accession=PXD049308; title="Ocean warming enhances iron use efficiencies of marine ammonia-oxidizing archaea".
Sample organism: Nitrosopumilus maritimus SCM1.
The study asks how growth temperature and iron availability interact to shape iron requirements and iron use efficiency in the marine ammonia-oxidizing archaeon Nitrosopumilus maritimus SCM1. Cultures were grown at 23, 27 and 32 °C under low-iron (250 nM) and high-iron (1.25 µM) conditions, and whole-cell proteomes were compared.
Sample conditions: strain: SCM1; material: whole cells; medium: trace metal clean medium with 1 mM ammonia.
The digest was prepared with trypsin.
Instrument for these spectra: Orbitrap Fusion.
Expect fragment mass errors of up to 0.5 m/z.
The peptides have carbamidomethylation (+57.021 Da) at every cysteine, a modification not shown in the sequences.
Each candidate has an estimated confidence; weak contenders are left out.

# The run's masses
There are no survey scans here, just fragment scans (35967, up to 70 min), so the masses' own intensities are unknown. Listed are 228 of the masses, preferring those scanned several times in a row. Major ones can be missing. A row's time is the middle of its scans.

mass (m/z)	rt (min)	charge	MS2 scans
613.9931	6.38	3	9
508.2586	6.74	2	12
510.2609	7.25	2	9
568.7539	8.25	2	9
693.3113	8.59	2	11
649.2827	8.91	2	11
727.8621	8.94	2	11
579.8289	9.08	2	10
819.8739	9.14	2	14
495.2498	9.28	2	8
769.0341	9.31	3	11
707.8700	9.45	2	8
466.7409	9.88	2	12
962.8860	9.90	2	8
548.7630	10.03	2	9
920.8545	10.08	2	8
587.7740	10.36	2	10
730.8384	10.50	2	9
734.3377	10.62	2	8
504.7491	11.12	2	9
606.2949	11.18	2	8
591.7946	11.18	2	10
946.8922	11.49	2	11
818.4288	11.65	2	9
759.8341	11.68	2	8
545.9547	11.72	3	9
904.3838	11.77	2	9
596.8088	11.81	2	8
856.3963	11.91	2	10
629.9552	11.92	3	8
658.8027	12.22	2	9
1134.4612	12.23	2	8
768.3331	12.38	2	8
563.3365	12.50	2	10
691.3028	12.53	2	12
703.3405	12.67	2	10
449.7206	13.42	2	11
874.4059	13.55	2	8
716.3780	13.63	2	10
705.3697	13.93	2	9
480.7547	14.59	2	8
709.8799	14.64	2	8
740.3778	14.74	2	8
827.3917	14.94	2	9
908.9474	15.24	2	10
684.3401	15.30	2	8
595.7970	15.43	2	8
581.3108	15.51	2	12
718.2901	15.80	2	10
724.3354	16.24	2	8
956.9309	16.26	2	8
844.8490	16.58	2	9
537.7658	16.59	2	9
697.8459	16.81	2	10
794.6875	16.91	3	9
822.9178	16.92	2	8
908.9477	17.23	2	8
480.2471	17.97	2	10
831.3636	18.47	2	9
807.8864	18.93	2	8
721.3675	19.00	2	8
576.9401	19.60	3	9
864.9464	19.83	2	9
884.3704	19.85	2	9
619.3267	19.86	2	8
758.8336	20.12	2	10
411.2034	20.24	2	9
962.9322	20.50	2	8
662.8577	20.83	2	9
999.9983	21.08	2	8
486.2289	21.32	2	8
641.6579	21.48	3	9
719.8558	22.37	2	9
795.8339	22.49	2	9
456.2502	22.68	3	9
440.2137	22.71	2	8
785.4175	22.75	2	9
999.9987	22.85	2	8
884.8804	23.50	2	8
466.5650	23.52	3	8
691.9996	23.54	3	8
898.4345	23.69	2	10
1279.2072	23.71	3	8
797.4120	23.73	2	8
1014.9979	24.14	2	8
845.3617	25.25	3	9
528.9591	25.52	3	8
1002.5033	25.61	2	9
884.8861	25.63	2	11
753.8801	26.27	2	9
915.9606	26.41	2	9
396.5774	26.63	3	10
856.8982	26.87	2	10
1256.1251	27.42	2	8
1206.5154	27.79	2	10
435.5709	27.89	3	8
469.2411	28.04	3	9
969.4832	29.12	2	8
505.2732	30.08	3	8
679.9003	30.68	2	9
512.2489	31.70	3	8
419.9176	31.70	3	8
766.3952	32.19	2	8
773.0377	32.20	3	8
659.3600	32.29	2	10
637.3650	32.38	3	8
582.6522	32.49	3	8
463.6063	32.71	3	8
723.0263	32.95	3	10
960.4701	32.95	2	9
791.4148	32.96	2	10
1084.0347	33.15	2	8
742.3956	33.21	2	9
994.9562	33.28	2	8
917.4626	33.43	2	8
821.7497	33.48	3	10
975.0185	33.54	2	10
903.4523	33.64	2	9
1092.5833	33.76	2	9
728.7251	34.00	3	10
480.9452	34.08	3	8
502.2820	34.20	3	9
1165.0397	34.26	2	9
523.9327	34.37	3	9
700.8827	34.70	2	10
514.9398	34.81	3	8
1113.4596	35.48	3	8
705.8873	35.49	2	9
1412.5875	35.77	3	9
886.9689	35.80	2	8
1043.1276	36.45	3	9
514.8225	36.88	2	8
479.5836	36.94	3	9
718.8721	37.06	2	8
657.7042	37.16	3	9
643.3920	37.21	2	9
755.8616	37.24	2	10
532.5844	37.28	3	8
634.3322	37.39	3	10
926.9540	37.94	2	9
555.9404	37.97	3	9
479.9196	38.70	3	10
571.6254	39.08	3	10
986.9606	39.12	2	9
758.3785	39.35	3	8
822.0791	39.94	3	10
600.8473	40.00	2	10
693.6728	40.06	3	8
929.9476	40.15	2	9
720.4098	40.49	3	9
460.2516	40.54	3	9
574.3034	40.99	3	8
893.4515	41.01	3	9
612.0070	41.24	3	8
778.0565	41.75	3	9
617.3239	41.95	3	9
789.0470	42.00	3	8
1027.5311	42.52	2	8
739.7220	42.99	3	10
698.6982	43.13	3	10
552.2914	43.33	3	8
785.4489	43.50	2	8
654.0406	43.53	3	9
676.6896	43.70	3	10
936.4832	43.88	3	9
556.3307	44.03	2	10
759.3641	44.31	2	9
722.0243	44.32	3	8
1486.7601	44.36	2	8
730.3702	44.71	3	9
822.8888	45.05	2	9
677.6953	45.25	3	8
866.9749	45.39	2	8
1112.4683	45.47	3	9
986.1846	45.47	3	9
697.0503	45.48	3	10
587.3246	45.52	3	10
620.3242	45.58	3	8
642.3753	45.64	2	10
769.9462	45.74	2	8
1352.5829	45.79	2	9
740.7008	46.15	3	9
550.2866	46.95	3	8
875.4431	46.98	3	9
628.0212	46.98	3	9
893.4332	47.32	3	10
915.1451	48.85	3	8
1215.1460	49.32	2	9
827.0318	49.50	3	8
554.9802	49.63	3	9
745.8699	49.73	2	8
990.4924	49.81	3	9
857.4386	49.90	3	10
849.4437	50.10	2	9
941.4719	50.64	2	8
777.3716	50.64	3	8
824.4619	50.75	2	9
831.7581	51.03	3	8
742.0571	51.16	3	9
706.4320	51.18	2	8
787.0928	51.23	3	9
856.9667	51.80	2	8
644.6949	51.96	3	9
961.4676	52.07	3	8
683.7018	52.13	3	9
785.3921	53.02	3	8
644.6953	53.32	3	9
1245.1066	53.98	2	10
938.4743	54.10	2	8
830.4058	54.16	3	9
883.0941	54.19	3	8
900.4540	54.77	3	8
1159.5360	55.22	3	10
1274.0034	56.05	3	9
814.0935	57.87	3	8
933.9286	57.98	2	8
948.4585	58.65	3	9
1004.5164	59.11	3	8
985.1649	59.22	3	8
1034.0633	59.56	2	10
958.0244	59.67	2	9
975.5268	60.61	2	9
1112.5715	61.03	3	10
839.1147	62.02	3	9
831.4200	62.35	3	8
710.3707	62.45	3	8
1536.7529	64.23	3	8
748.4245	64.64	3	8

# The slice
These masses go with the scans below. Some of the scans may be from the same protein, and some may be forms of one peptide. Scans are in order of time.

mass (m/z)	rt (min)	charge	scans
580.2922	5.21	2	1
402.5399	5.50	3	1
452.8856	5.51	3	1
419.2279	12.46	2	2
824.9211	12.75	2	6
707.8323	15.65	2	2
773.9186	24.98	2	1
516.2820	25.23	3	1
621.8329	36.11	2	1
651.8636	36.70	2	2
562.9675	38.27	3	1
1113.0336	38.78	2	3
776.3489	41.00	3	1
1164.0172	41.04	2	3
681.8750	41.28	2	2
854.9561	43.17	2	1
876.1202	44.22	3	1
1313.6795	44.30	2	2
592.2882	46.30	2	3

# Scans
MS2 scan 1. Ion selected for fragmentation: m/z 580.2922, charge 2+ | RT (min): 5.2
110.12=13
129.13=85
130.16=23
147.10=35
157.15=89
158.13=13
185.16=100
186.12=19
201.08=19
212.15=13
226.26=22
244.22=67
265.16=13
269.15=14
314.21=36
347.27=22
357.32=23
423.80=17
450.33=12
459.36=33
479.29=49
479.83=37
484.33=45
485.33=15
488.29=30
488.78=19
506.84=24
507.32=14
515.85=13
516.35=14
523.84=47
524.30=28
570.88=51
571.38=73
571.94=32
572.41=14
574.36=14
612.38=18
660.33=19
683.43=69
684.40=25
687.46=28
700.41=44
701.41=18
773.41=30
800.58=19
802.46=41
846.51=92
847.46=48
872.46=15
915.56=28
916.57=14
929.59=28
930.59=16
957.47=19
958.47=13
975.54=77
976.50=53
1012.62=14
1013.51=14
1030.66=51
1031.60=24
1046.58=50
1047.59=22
Peak annotations:
147.10	y1 +K
347.27	y3 +AE
484.33	y4 +H
612.38	y5 +Q
683.43	y6 +A
846.51	y7 +Y
423.80	y7(2+)
975.54	y8 +E
488.29	y8(2+)
1046.58	y9 +A
523.84	y9(2+)
185.16	b2 +LA
314.21	b3 +E
507.32	b9(2+)
129.13	y1-18
957.47	y8-18
459.36	b4-18
157.15	a2
571.38	precursor-18(2+)
110.12	imm H
485.33	y4 isotope
684.40	y6 isotope
847.46	y7 isotope
976.50	y8 isotope
1047.59	y9 isotope
Rank 1: LAEYAQHAEK
Probability: 99%
Could also be: none

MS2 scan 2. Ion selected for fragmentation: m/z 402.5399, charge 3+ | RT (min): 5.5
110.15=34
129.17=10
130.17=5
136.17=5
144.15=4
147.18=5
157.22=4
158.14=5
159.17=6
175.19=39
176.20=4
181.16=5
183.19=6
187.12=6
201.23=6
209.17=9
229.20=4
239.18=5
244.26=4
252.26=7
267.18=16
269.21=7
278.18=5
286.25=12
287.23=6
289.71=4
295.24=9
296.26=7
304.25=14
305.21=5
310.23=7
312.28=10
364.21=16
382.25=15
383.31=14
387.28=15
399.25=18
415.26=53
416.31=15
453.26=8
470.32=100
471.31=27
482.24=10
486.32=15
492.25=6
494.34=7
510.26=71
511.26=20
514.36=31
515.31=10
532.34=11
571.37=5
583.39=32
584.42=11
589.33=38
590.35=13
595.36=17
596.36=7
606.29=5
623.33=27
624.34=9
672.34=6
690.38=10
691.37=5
Peak annotations:
175.19	y1 +R
312.28	y2 +H
383.31	y3 +A
470.32	y4 +S
583.39	y5 +I
267.18	b2 +HE
382.25	b3 +D
510.26	b4 +Q
623.33	b5 +I
158.14	y1-17
295.24	y2-17
453.26	y4-17
364.21	b3-18
492.25	b4-18
606.29	b5-17
239.18	a2
482.24	a4
110.15	imm H
471.31	y4 isotope
511.26	b4 isotope
584.42	y5 isotope
624.34	b5 isotope
Rank 1: HEDQIISAHR
Probability: 99%
Could also be: none

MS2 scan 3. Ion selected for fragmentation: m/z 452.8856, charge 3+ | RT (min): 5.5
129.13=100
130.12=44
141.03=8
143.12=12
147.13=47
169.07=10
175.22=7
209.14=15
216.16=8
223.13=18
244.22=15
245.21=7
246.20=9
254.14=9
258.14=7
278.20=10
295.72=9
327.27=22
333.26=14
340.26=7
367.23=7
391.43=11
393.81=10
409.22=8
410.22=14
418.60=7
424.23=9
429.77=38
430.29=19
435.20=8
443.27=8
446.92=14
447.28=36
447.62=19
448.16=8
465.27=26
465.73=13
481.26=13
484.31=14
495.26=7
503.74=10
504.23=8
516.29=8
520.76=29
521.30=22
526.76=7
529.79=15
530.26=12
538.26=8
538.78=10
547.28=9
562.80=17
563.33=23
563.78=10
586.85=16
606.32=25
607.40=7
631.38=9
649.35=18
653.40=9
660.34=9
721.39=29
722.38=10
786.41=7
Peak annotations:
147.13	y1 +K
246.20	y2 +V
333.26	y3 +S
721.39	y7
429.77	y8(2+) +H
465.27	y9(2+) +A
529.79	y10(2+) +E
129.13	y1-18
169.07	b2-17
481.26	b5-18
367.23	b7-18(2+)
410.22	b4-18 or y12(3+)
447.28	precursor-18(3+)
722.38	y7 isotope
Rank 1: QGLEAHDGTDSVK
Probability: 99%
Could also be: none

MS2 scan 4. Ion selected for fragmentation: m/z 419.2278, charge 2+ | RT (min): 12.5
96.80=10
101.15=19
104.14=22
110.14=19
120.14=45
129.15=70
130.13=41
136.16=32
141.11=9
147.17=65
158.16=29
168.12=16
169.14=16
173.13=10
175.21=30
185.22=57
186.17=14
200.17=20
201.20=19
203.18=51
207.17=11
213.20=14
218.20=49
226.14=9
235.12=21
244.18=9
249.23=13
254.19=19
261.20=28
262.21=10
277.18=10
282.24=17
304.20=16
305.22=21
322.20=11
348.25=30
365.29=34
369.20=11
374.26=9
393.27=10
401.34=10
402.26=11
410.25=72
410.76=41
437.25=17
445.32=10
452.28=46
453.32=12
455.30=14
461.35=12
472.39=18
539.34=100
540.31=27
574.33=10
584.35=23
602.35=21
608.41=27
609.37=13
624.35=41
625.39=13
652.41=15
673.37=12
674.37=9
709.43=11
Peak annotations:
147.17	y1 +K
218.20	y2 +A
365.29	y3 +F
452.28	y4 +S
539.34	y5 +S
652.41	y6 +L
709.43	y7 +G
186.17	b2 +QG
129.15	y1-18
200.17	y2-18
168.12	b2-18
169.14	b2-17
282.24	b3-17
369.20	b4-17
455.30	b5-18
602.35	b6-18
673.37	b7-18
101.15	a1
158.16	a2
410.25	precursor-18(2+)
120.14	imm F
453.32	y4 isotope
540.31	y5 isotope
Rank 1: QGLSSFAK
Probability: 99%
Could also be: none

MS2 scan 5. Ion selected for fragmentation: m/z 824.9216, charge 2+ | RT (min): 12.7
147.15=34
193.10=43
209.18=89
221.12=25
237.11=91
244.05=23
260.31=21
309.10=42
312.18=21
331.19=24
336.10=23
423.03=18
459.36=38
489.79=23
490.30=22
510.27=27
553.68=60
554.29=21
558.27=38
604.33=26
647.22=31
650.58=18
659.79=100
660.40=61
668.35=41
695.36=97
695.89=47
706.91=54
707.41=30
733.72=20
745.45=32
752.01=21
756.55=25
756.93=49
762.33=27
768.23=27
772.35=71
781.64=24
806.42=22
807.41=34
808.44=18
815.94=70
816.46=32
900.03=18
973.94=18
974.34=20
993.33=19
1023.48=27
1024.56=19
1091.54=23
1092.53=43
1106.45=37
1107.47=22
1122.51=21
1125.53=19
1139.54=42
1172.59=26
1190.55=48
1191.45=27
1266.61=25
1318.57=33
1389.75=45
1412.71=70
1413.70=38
Peak annotations:
147.15	y1 +K
260.31	y2 +I
331.19	y3 +A
459.36	y4 +Q
558.27	y5 +V
1139.54	y10
1412.71	y13 +SGE
706.91	y13(2+)
756.55	y14(2+) +V
237.11	b2 +HV
510.27	b5 +SGE
647.22	b6 +H
762.33	b7 +D
489.79	b9(2+) +SE
1091.54	b10 +I
1190.55	b11 +V
1318.57	b12 +Q
659.79	b12(2+)
1389.75	b13 +A
695.36	b13(2+)
752.01	b14(2+) +I
1122.51	y10-17
1172.59	b11-18
209.18	a2
815.94	precursor-18(2+)
1191.45	b11 isotope
1413.70	y13 isotope
Rank 1: HVSGEHDSEIVQAIK
Probability: 99%
Could also be: none

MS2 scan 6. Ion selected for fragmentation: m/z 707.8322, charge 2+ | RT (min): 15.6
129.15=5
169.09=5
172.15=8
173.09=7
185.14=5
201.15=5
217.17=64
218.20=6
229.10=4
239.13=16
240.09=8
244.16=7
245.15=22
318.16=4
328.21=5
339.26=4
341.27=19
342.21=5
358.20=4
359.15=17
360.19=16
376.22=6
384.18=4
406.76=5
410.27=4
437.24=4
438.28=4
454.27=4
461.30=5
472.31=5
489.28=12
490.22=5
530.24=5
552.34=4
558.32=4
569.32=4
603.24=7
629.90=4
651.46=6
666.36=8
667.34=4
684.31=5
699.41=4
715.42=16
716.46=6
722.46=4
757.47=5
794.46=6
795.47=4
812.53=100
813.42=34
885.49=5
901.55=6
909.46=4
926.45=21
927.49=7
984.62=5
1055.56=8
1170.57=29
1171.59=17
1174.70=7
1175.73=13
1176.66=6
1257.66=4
Peak annotations:
376.22	y3 +NDK
715.42	y6 +PEL
812.53	y7 +P
406.76	y7(2+)
1055.56	y9 +EN
1170.57	y10 +D
245.15	b2 +MI
360.19	b3 +D
603.24	b5 +EN
129.15	y1-18
244.16	y2-18
359.15	y3-17
472.31	y4-17
794.46	y7-18
217.17	a2
461.30	a4
489.28	b4 or y4
926.45	y8 or b8
716.46	y6 isotope
813.42	y7 isotope
1171.59	y10 isotope
Rank 1: MIDENPPELNDK
Probability: 99%
Could also be: none

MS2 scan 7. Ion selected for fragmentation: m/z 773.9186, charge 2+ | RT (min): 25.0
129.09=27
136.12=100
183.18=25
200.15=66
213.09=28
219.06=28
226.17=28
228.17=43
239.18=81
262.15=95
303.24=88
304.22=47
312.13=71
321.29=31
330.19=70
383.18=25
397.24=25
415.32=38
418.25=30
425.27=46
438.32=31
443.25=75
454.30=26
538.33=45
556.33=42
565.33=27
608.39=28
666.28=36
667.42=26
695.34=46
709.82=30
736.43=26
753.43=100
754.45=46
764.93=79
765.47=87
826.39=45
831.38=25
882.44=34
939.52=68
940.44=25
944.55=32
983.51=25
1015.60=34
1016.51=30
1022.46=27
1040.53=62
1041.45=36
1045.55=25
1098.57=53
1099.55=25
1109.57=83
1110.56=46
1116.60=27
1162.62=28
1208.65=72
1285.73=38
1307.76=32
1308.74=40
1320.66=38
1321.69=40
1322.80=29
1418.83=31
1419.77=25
Peak annotations:
262.15	y2 +SR
695.34	y7
826.39	y8 +M
939.52	y9 +I
1109.57	y11 +GI
1208.65	y12 +V
1321.69	y13 +L
1418.83	y14 +P
709.82	y14(2+)
226.17	b2 +KP
438.32	b4 +LV
608.39	b6 +GI
1285.73	b13
321.29	b3-18
764.93	precursor-18(2+)
940.44	y9 isotope
1110.56	y11 isotope
1322.80	y13 isotope
1419.77	y14 isotope
Rank 1: KPLVGIIMGSSSDSR
Probability: 99%
Could also be: none

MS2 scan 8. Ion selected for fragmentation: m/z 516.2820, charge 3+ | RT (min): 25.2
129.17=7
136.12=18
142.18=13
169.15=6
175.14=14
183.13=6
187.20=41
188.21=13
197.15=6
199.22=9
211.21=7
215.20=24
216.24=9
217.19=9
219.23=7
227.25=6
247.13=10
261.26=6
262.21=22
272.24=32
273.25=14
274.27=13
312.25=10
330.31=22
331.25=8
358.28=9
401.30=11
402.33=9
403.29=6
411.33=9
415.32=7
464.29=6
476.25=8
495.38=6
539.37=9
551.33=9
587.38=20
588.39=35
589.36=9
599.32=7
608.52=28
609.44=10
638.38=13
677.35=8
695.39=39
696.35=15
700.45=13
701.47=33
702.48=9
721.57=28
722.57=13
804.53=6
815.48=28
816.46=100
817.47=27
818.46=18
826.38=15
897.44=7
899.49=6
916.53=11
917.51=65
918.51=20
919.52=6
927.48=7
The same neutral mass as scan 7, in a different charge state and at about the same time. Recurring here: scan 7's b6, y2, y7 and y8.
Peak annotations:
175.14	y1 +R
262.21	y2 +S
464.29	y4 +SD
551.33	y5 +S
638.38	y6 +S
695.39	y7 +G
826.38	y8 +M
495.38	b5
608.52	b6 +I
721.57	b7 +I
677.35	y7-18
609.44	b6 isotope
696.35	y7 isotope
722.57	b7 isotope
Rank 1: KPLVGIIMGSSSDSR
Probability: 99%
Could also be: none

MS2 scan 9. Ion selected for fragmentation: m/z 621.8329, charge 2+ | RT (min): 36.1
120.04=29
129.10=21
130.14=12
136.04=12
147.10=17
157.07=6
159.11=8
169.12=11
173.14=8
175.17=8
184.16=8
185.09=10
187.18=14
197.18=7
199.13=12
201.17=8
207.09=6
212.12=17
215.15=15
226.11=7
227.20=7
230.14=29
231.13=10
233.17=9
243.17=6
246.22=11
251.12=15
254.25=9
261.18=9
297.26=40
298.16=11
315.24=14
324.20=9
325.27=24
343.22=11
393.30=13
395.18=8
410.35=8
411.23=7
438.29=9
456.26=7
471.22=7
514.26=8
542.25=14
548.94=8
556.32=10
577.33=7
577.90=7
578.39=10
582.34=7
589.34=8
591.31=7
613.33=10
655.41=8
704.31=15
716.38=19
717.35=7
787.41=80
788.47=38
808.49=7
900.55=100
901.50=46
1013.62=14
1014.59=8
Peak annotations:
147.10	y1 +K
246.22	y2 +V
393.30	y3 +F
556.32	y4 +Y
716.38	y5 +C
787.41	y6 +A
900.55	y7 +L
1013.62	y8 +I
129.10	b2 +AG
230.14	b3 +T
343.22	b4 +I
456.26	b5 +L
577.33	y10-18(2+)
212.12	b3-18
325.27	b4-18
438.29	b5-18
315.24	a4
120.04	imm F
136.04	imm Y
717.35	y5 isotope
788.47	y6 isotope
901.50	y7 isotope
1014.59	y8 isotope
Rank 1: AGTILACYFVK
Probability: 99%
Could also be: none

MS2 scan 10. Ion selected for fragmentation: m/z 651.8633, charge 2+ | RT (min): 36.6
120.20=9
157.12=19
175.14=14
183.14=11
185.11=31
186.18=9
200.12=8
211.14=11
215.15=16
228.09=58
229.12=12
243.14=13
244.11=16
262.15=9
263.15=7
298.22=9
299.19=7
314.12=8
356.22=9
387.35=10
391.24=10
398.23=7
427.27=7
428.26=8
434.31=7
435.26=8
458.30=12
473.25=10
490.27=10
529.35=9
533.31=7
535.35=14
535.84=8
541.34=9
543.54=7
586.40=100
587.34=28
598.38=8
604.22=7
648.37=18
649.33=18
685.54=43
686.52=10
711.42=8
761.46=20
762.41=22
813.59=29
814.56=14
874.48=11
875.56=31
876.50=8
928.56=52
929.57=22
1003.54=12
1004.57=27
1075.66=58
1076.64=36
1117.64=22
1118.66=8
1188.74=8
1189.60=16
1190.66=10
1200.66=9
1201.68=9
Peak annotations:
175.14	y1 +R
387.35	y3 +LV
458.30	y4 +A
529.35	y5 +A
586.40	y6 +G
685.54	y7 +V
813.59	y8 +Q
928.56	y9 +D
1075.66	y10 +F
1189.60	y11 +N
228.09	b2 +IN
490.27	b4 +FD
157.12	y1-18
211.14	b2-17
473.25	b4-17
200.12	a2
120.20	imm F
587.34	y6 isotope
686.52	y7 isotope
814.56	y8 isotope
929.57	y9 isotope
1076.64	y10 isotope
1190.66	y11 isotope
Rank 1: INFDQVGAALVR
Probability: 99%
Could also be: none

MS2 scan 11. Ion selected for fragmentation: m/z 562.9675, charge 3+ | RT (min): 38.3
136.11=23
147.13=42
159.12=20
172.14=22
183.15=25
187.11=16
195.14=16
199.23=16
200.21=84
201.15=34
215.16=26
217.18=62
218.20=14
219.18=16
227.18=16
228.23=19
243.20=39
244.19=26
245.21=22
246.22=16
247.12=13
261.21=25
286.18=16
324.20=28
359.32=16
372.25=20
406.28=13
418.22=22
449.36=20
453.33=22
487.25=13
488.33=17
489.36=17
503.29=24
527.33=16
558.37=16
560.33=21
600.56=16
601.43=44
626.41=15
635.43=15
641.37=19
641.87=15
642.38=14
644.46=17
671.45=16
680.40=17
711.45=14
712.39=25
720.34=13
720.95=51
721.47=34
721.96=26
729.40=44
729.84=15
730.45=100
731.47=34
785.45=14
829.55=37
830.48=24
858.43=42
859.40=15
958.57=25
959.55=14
Peak annotations:
147.13	y1 +K
246.22	y2 +V
359.32	y3 +I
488.33	y4 +E
601.43	y5 +L
730.45	y6 +E
829.55	y7 +V
958.57	y8 +E
641.37	y11(2+) +PPE
243.20	b2 +LE
406.28	b3 +Y
503.29	b4 +P
729.40	b6 +PE
858.43	b7 +E
600.56	b10(2+) +VEL
721.47	b12(2+) +EI
228.23	y2-18
215.16	a2
136.11	imm Y
731.47	y6 isotope
830.48	y7 isotope
859.40	b7 isotope
959.55	y8 isotope
Rank 1: LEYPPEEVELEIVK
Probability: 99%
Could also be: none

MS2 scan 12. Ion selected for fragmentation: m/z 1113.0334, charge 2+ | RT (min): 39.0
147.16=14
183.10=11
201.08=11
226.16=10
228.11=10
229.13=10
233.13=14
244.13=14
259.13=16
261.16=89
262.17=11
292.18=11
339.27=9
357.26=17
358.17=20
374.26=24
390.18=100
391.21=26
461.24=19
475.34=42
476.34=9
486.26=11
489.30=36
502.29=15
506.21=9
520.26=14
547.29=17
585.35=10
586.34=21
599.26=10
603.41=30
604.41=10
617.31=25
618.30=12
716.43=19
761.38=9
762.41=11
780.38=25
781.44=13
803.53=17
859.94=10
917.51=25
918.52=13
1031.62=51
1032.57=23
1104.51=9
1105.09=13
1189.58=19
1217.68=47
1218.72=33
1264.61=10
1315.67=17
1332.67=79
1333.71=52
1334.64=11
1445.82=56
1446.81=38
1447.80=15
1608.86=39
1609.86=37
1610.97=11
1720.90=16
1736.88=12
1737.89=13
Peak annotations:
147.16	y1 +K
374.26	y3 +LN
475.34	y4 +T
603.41	y5 +Q
716.43	y6 +I
803.53	y7 +S
917.51	y8 +N
1031.62	y9 +N
1217.68	y10 +W
1332.67	y11 +D
1445.82	y12 +L
1608.86	y13 +Y
1736.88	y14 +Q
390.18	b3 +MEE
489.30	b4 +V
617.31	b5 +Q
780.38	b6 +Y
357.26	y3-17
585.35	y5-18
586.34	y5-17
1315.67	y11-17
859.94	y14-18(2+)
599.26	b5-18
762.41	b6-18
233.13	a2
461.24	a4
244.13	y2-17 or b2-17
261.16	y2 or b2
391.21	b3 isotope
476.34	y4 isotope
604.41	y5 isotope
618.30	b5 isotope
781.44	b6 isotope
1032.57	y9 isotope
1218.72	y10 isotope
1333.71	y11 isotope
1446.81	y12 isotope
1609.86	y13 isotope
1737.89	y14 isotope
Rank 1: MEEVQYLDWNNSIQTLNK
Probability: 99%
Could also be: none

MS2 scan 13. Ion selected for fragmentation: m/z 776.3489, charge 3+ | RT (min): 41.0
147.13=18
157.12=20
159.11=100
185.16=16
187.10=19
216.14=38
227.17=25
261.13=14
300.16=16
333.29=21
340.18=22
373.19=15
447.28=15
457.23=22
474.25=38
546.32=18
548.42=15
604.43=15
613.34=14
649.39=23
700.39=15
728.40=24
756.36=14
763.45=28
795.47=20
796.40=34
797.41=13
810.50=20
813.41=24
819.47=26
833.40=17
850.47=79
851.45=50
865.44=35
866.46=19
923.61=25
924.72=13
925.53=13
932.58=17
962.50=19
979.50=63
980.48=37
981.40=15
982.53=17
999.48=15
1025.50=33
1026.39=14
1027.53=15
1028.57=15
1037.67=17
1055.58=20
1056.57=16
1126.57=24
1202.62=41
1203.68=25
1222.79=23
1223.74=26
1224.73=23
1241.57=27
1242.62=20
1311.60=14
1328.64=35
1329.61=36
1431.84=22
Peak annotations:
147.13	y1 +K
333.29	y2 +W
548.42	y4 +NT
649.39	y5 +T
763.45	y6 +N
850.47	y7 +S
979.50	y8 +E
1126.57	y9 +F
1241.57	y10 +D
1328.64	y11 +S
373.19	b4
474.25	b5 +T
700.39	b7 +PE
813.41	b8 +L
999.48	b9 +W
833.40	y7-17
962.50	y8-17
1311.60	y11-17
185.16	b2-17
457.23	b5-17
795.47	b8-18
796.40	b8-17
982.53	b9-17
159.11	imm W
797.41	b8-17 isotope
851.45	y7 isotope
980.48	y8 isotope
1242.62	y10 isotope
Rank 1: NSGNTPELWSDFESNTNTWK
Probability: 99%
Could also be: none

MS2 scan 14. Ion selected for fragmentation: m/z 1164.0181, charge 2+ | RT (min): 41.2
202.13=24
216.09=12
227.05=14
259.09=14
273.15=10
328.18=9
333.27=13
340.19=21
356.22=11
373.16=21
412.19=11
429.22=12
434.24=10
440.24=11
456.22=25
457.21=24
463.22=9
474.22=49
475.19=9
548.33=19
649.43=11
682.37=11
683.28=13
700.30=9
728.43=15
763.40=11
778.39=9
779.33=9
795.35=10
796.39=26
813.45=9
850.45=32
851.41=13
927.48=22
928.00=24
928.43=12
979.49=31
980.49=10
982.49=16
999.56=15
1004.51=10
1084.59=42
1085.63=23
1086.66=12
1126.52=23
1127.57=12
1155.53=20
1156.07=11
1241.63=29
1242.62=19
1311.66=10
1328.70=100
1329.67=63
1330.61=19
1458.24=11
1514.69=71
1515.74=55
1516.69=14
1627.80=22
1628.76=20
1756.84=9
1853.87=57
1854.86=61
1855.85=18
Same neutral mass as scan 13, at another charge and at about the same time. Shared peaks include that scan's y4, y5, y6, y7, y8, y9, y10 and y11.
Peak annotations:
333.27	y2 +WK
434.24	y3 +T
548.33	y4 +N
649.43	y5 +T
763.40	y6 +N
850.45	y7 +S
979.49	y8 +E
1126.52	y9 +F
1241.63	y10 +D
1328.70	y11 +S
1514.69	y12 +W
1627.80	y13 +L
1756.84	y14 +E
1853.87	y15 +P
927.48	y15(2+)
202.13	b2 +NS
259.09	b3 +G
373.16	b4 +N
474.22	b5 +T
700.30	b7 +PE
813.45	b8 +L
999.56	b9 +W
1311.66	y11-17
356.22	b4-17
456.22	b5-18
682.37	b7-18
683.28	b7-17
795.35	b8-18
796.39	b8-17
982.49	b9-17
475.19	b5 isotope
851.41	y7 isotope
980.49	y8 isotope
1127.57	y9 isotope
1242.62	y10 isotope
1329.67	y11 isotope
1515.74	y12 isotope
1628.76	y13 isotope
1854.86	y15 isotope
Rank 1: NSGNTPELWSDFESNTNTWK
Probability: 99%
Could also be: none

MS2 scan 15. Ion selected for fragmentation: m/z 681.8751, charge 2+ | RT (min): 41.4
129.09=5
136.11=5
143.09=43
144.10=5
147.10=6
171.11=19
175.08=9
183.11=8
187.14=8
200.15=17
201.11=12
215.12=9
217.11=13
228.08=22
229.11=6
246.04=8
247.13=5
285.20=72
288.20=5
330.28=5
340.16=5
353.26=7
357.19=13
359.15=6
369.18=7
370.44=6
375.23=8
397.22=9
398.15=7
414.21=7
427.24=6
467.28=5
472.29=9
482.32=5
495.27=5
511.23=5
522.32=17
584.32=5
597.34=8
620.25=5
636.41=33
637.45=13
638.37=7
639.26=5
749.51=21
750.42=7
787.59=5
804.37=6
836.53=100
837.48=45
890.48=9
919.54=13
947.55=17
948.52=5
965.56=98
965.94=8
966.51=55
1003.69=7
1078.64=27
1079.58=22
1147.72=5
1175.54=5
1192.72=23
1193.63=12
Peak annotations:
175.08	y1 +R
288.20	y2 +L
522.32	y4 +FS
636.41	y5 +N
749.51	y6 +I
836.53	y7 +S
965.56	y8 +E
1078.64	y9 +L
1192.72	y10 +N
171.11	b2 +GI
285.20	b3 +N
357.19	y3-18
947.55	y8-18
597.34	b6-17
143.09	a2
370.44	a4
637.45	y5 isotope
750.42	y6 isotope
837.48	y7 isotope
1079.58	y9 isotope
1193.63	y10 isotope
Rank 1: GINLESINFSLR
Probability: 99%
Could also be: none

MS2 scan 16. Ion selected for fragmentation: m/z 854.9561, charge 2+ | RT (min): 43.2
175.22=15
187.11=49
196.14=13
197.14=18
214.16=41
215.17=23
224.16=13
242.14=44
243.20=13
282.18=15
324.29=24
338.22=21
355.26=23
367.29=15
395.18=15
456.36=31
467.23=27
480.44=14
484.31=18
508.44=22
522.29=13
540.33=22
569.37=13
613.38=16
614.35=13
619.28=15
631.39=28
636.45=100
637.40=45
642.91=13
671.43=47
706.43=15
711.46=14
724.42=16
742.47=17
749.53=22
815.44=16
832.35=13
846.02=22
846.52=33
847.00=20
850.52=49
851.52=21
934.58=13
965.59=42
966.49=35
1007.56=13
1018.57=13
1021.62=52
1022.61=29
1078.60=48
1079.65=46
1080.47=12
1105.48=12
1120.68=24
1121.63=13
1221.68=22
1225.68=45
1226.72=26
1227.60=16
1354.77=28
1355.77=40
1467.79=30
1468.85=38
Peak annotations:
934.58	y8
1021.62	y9 +S
1120.68	y10 +V
1221.68	y11 +T
242.14	y2-18
355.26	y3-18
197.14	b2-18
187.11	a2
846.02	precursor-18(2+)
1022.61	y9 isotope
1121.63	y10 isotope
Rank 1: TLTDGTVSFDEGLLIK
Probability: 90%
Could also be: none

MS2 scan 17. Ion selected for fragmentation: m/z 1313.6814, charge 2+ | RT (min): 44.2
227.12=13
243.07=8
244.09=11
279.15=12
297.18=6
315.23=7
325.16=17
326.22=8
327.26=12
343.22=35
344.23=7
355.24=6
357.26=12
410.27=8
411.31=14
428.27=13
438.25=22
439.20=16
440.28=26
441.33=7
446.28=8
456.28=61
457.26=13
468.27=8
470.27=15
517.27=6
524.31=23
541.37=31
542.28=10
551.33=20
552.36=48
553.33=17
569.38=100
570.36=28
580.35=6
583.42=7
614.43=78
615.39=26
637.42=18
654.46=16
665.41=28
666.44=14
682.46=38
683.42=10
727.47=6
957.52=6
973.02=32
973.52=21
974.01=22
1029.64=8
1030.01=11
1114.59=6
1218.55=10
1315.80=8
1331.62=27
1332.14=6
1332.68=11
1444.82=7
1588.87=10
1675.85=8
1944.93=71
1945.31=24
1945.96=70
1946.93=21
Peak annotations:
446.28	y3 +WIK
517.27	y4 +A
614.43	y5 +P
727.47	y6 +I
1114.59	y10
1315.80	y12 +NS
1444.82	y13 +E
1588.87	y15 +SG
1675.85	y16 +S
1944.93	y19 +PAT
973.02	y19(2+)
1029.64	y20(2+) +I
244.09	b2 +EN
343.22	b3 +V
456.28	b4 +L
569.38	b5 +L
682.46	b6 +I
227.12	b2-17
325.16	b3-18
438.25	b4-18
551.33	b5-18
552.36	b5-17
665.41	b6-17
315.23	a3
541.37	a5
654.46	a6
428.27	a4 or y3-18
457.26	b4 isotope
553.33	b5-17 isotope
570.36	b5 isotope
615.39	y5 isotope
666.44	b6-17 isotope
683.42	b6 isotope
Rank 1: ENVLLIPATSSGENSGSNEIPAWIK
Probability: 99%
Could also be: none

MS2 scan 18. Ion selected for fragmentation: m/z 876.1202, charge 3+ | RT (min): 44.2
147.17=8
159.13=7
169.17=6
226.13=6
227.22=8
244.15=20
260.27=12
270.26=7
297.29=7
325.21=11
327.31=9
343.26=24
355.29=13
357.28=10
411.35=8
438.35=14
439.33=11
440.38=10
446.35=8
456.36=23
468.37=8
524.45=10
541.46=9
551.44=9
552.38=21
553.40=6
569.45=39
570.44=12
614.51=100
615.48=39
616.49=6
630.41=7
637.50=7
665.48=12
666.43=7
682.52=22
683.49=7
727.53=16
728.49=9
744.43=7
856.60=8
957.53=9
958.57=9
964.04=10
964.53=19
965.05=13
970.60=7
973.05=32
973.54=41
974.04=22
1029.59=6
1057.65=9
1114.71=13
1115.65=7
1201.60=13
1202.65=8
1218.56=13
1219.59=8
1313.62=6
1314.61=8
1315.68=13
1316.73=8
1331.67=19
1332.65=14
The same neutral mass as scan 17, in a different charge state and at about the same time. Recurring here: scan 17's b6, y3, y5, y6, y10, y12, y19(2+) and y20(2+).
Peak annotations:
147.17	y1 +K
260.27	y2 +I
446.35	y3 +W
614.51	y5 +PA
727.53	y6 +I
856.60	y7 +E
970.60	y8 +N
1057.65	y9 +S
1114.71	y10 +G
1201.60	y11 +S
1315.68	y12 +N
973.05	y19(2+)
1029.59	y20(2+) +I
244.15	b2 +EN
343.26	b3 +V
456.36	b4 +L
569.45	b5 +L
682.52	b6 +I
964.04	y19-18(2+)
226.13	b2-18
227.22	b2-17
325.21	b3-18
438.35	b4-18
551.44	b5-18
552.38	b5-17
665.48	b6-17
541.46	a5
159.13	imm W
553.40	b5-17 isotope
570.44	b5 isotope
615.48	y5 isotope
683.49	b6 isotope
728.49	y6 isotope
1115.65	y10 isotope
1202.65	y11 isotope
1316.73	y12 isotope
Rank 1: ENVLLIPATSSGENSGSNEIPAWIK
Probability: 99%
Could also be: none

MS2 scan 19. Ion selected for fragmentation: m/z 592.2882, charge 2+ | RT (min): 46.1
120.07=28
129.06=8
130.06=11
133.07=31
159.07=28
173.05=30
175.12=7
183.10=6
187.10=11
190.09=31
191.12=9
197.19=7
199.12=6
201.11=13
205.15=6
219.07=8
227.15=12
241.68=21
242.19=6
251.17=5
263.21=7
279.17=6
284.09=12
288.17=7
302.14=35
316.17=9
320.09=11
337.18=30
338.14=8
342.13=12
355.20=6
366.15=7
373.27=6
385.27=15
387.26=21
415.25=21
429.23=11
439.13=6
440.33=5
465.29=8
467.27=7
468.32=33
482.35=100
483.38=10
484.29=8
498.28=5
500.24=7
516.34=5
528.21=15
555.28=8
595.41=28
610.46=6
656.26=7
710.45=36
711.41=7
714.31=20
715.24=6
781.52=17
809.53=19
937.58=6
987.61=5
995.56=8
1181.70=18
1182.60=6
Peak annotations:
133.07	y1 +N
190.09	y2 +G
337.18	y3 +F
468.32	y4 +M
555.28	y5 +S
656.26	y6 +T
187.10	b2 +VS
302.14	b3 +D
415.25	b4 +I
528.21	b5 +I
173.05	y2-17
320.09	y3-17
284.09	b3-18
159.07	a2
387.26	a4
500.24	a5
120.07	imm F
Rank 1: VSDIITSMFGN
Probability: 99%
Could also be: none

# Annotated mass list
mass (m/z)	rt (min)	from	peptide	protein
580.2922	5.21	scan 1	LAEYAQHAEK	purE
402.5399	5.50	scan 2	HEDQIISAHR	purE
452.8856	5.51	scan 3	QGLEAHDGTDSVK	Blue (Type 1) copper domain protein (A9A1L8)
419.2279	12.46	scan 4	QGLSSFAK	purE
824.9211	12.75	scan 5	HVSGEHDSEIVQAIK	ATPase associated with various cellular activities AAA_5 (A9A4V7)
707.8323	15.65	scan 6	MIDENPPELNDK	Blue (Type 1) copper domain protein (A9A1L8)
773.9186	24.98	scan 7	KPLVGIIMGSSSDSR	purE
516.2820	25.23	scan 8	KPLVGIIMGSSSDSR	purE
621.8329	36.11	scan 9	AGTILACYFVK	Dual specificity protein phosphatase (A9A3V6)
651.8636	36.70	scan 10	INFDQVGAALVR	Blue (Type 1) copper domain protein (A9A1L8)
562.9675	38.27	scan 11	LEYPPEEVELEIVK	ATPase associated with various cellular activities AAA_5 (A9A4V7)
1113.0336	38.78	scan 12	MEEVQYLDWNNSIQTLNK	ATPase associated with various cellular activities AAA_5 (A9A4V7)
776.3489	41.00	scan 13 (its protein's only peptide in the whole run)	NSGNTPELWSDFESNTNTWK	Water stress and hypersensitive response domain-containing protein (A9A2S2) (rests on one peptide)
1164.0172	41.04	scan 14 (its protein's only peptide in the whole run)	NSGNTPELWSDFESNTNTWK	Water stress and hypersensitive response domain-containing protein (A9A2S2) (rests on one peptide)
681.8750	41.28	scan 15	GINLESINFSLR	ATPase associated with various cellular activities AAA_5 (A9A4V7)
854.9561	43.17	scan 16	TLTDGTVSFDEGLLIK	ATPase associated with various cellular activities AAA_5 (A9A4V7)
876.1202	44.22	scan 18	ENVLLIPATSSGENSGSNEIPAWIK	Blue (Type 1) copper domain protein (A9A1L8)
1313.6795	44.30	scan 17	ENVLLIPATSSGENSGSNEIPAWIK	Blue (Type 1) copper domain protein (A9A1L8)
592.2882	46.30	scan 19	VSDIITSMFGN	ATPase associated with various cellular activities AAA_5 (A9A4V7)

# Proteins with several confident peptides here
- Scans 1, 2, 4, 7 and 8: 4 peptides of N5-carboxyaminoimidazole ribonucleotide mutase (purE, A9A5N2). These scans cover residues 6-20, 36-45, 50-59 and 180-187 of its 191 residues.
- Scans 3, 6, 10, 17 and 18: 4 peptides of Blue (Type 1) copper domain protein (Nmar_1637, A9A1L8). These scans cover residues 284-295, 383-407 and 568-592 of its 623 residues.
- Scans 5, 11, 12, 15, 16 and 19: 6 peptides of ATPase associated with various cellular activities AAA_5 (Nmar_1515, A9A4V7). These scans cover residues 1-18, 48-59, 70-85, 166-179, 181-195 and 254-264 of its 264 residues.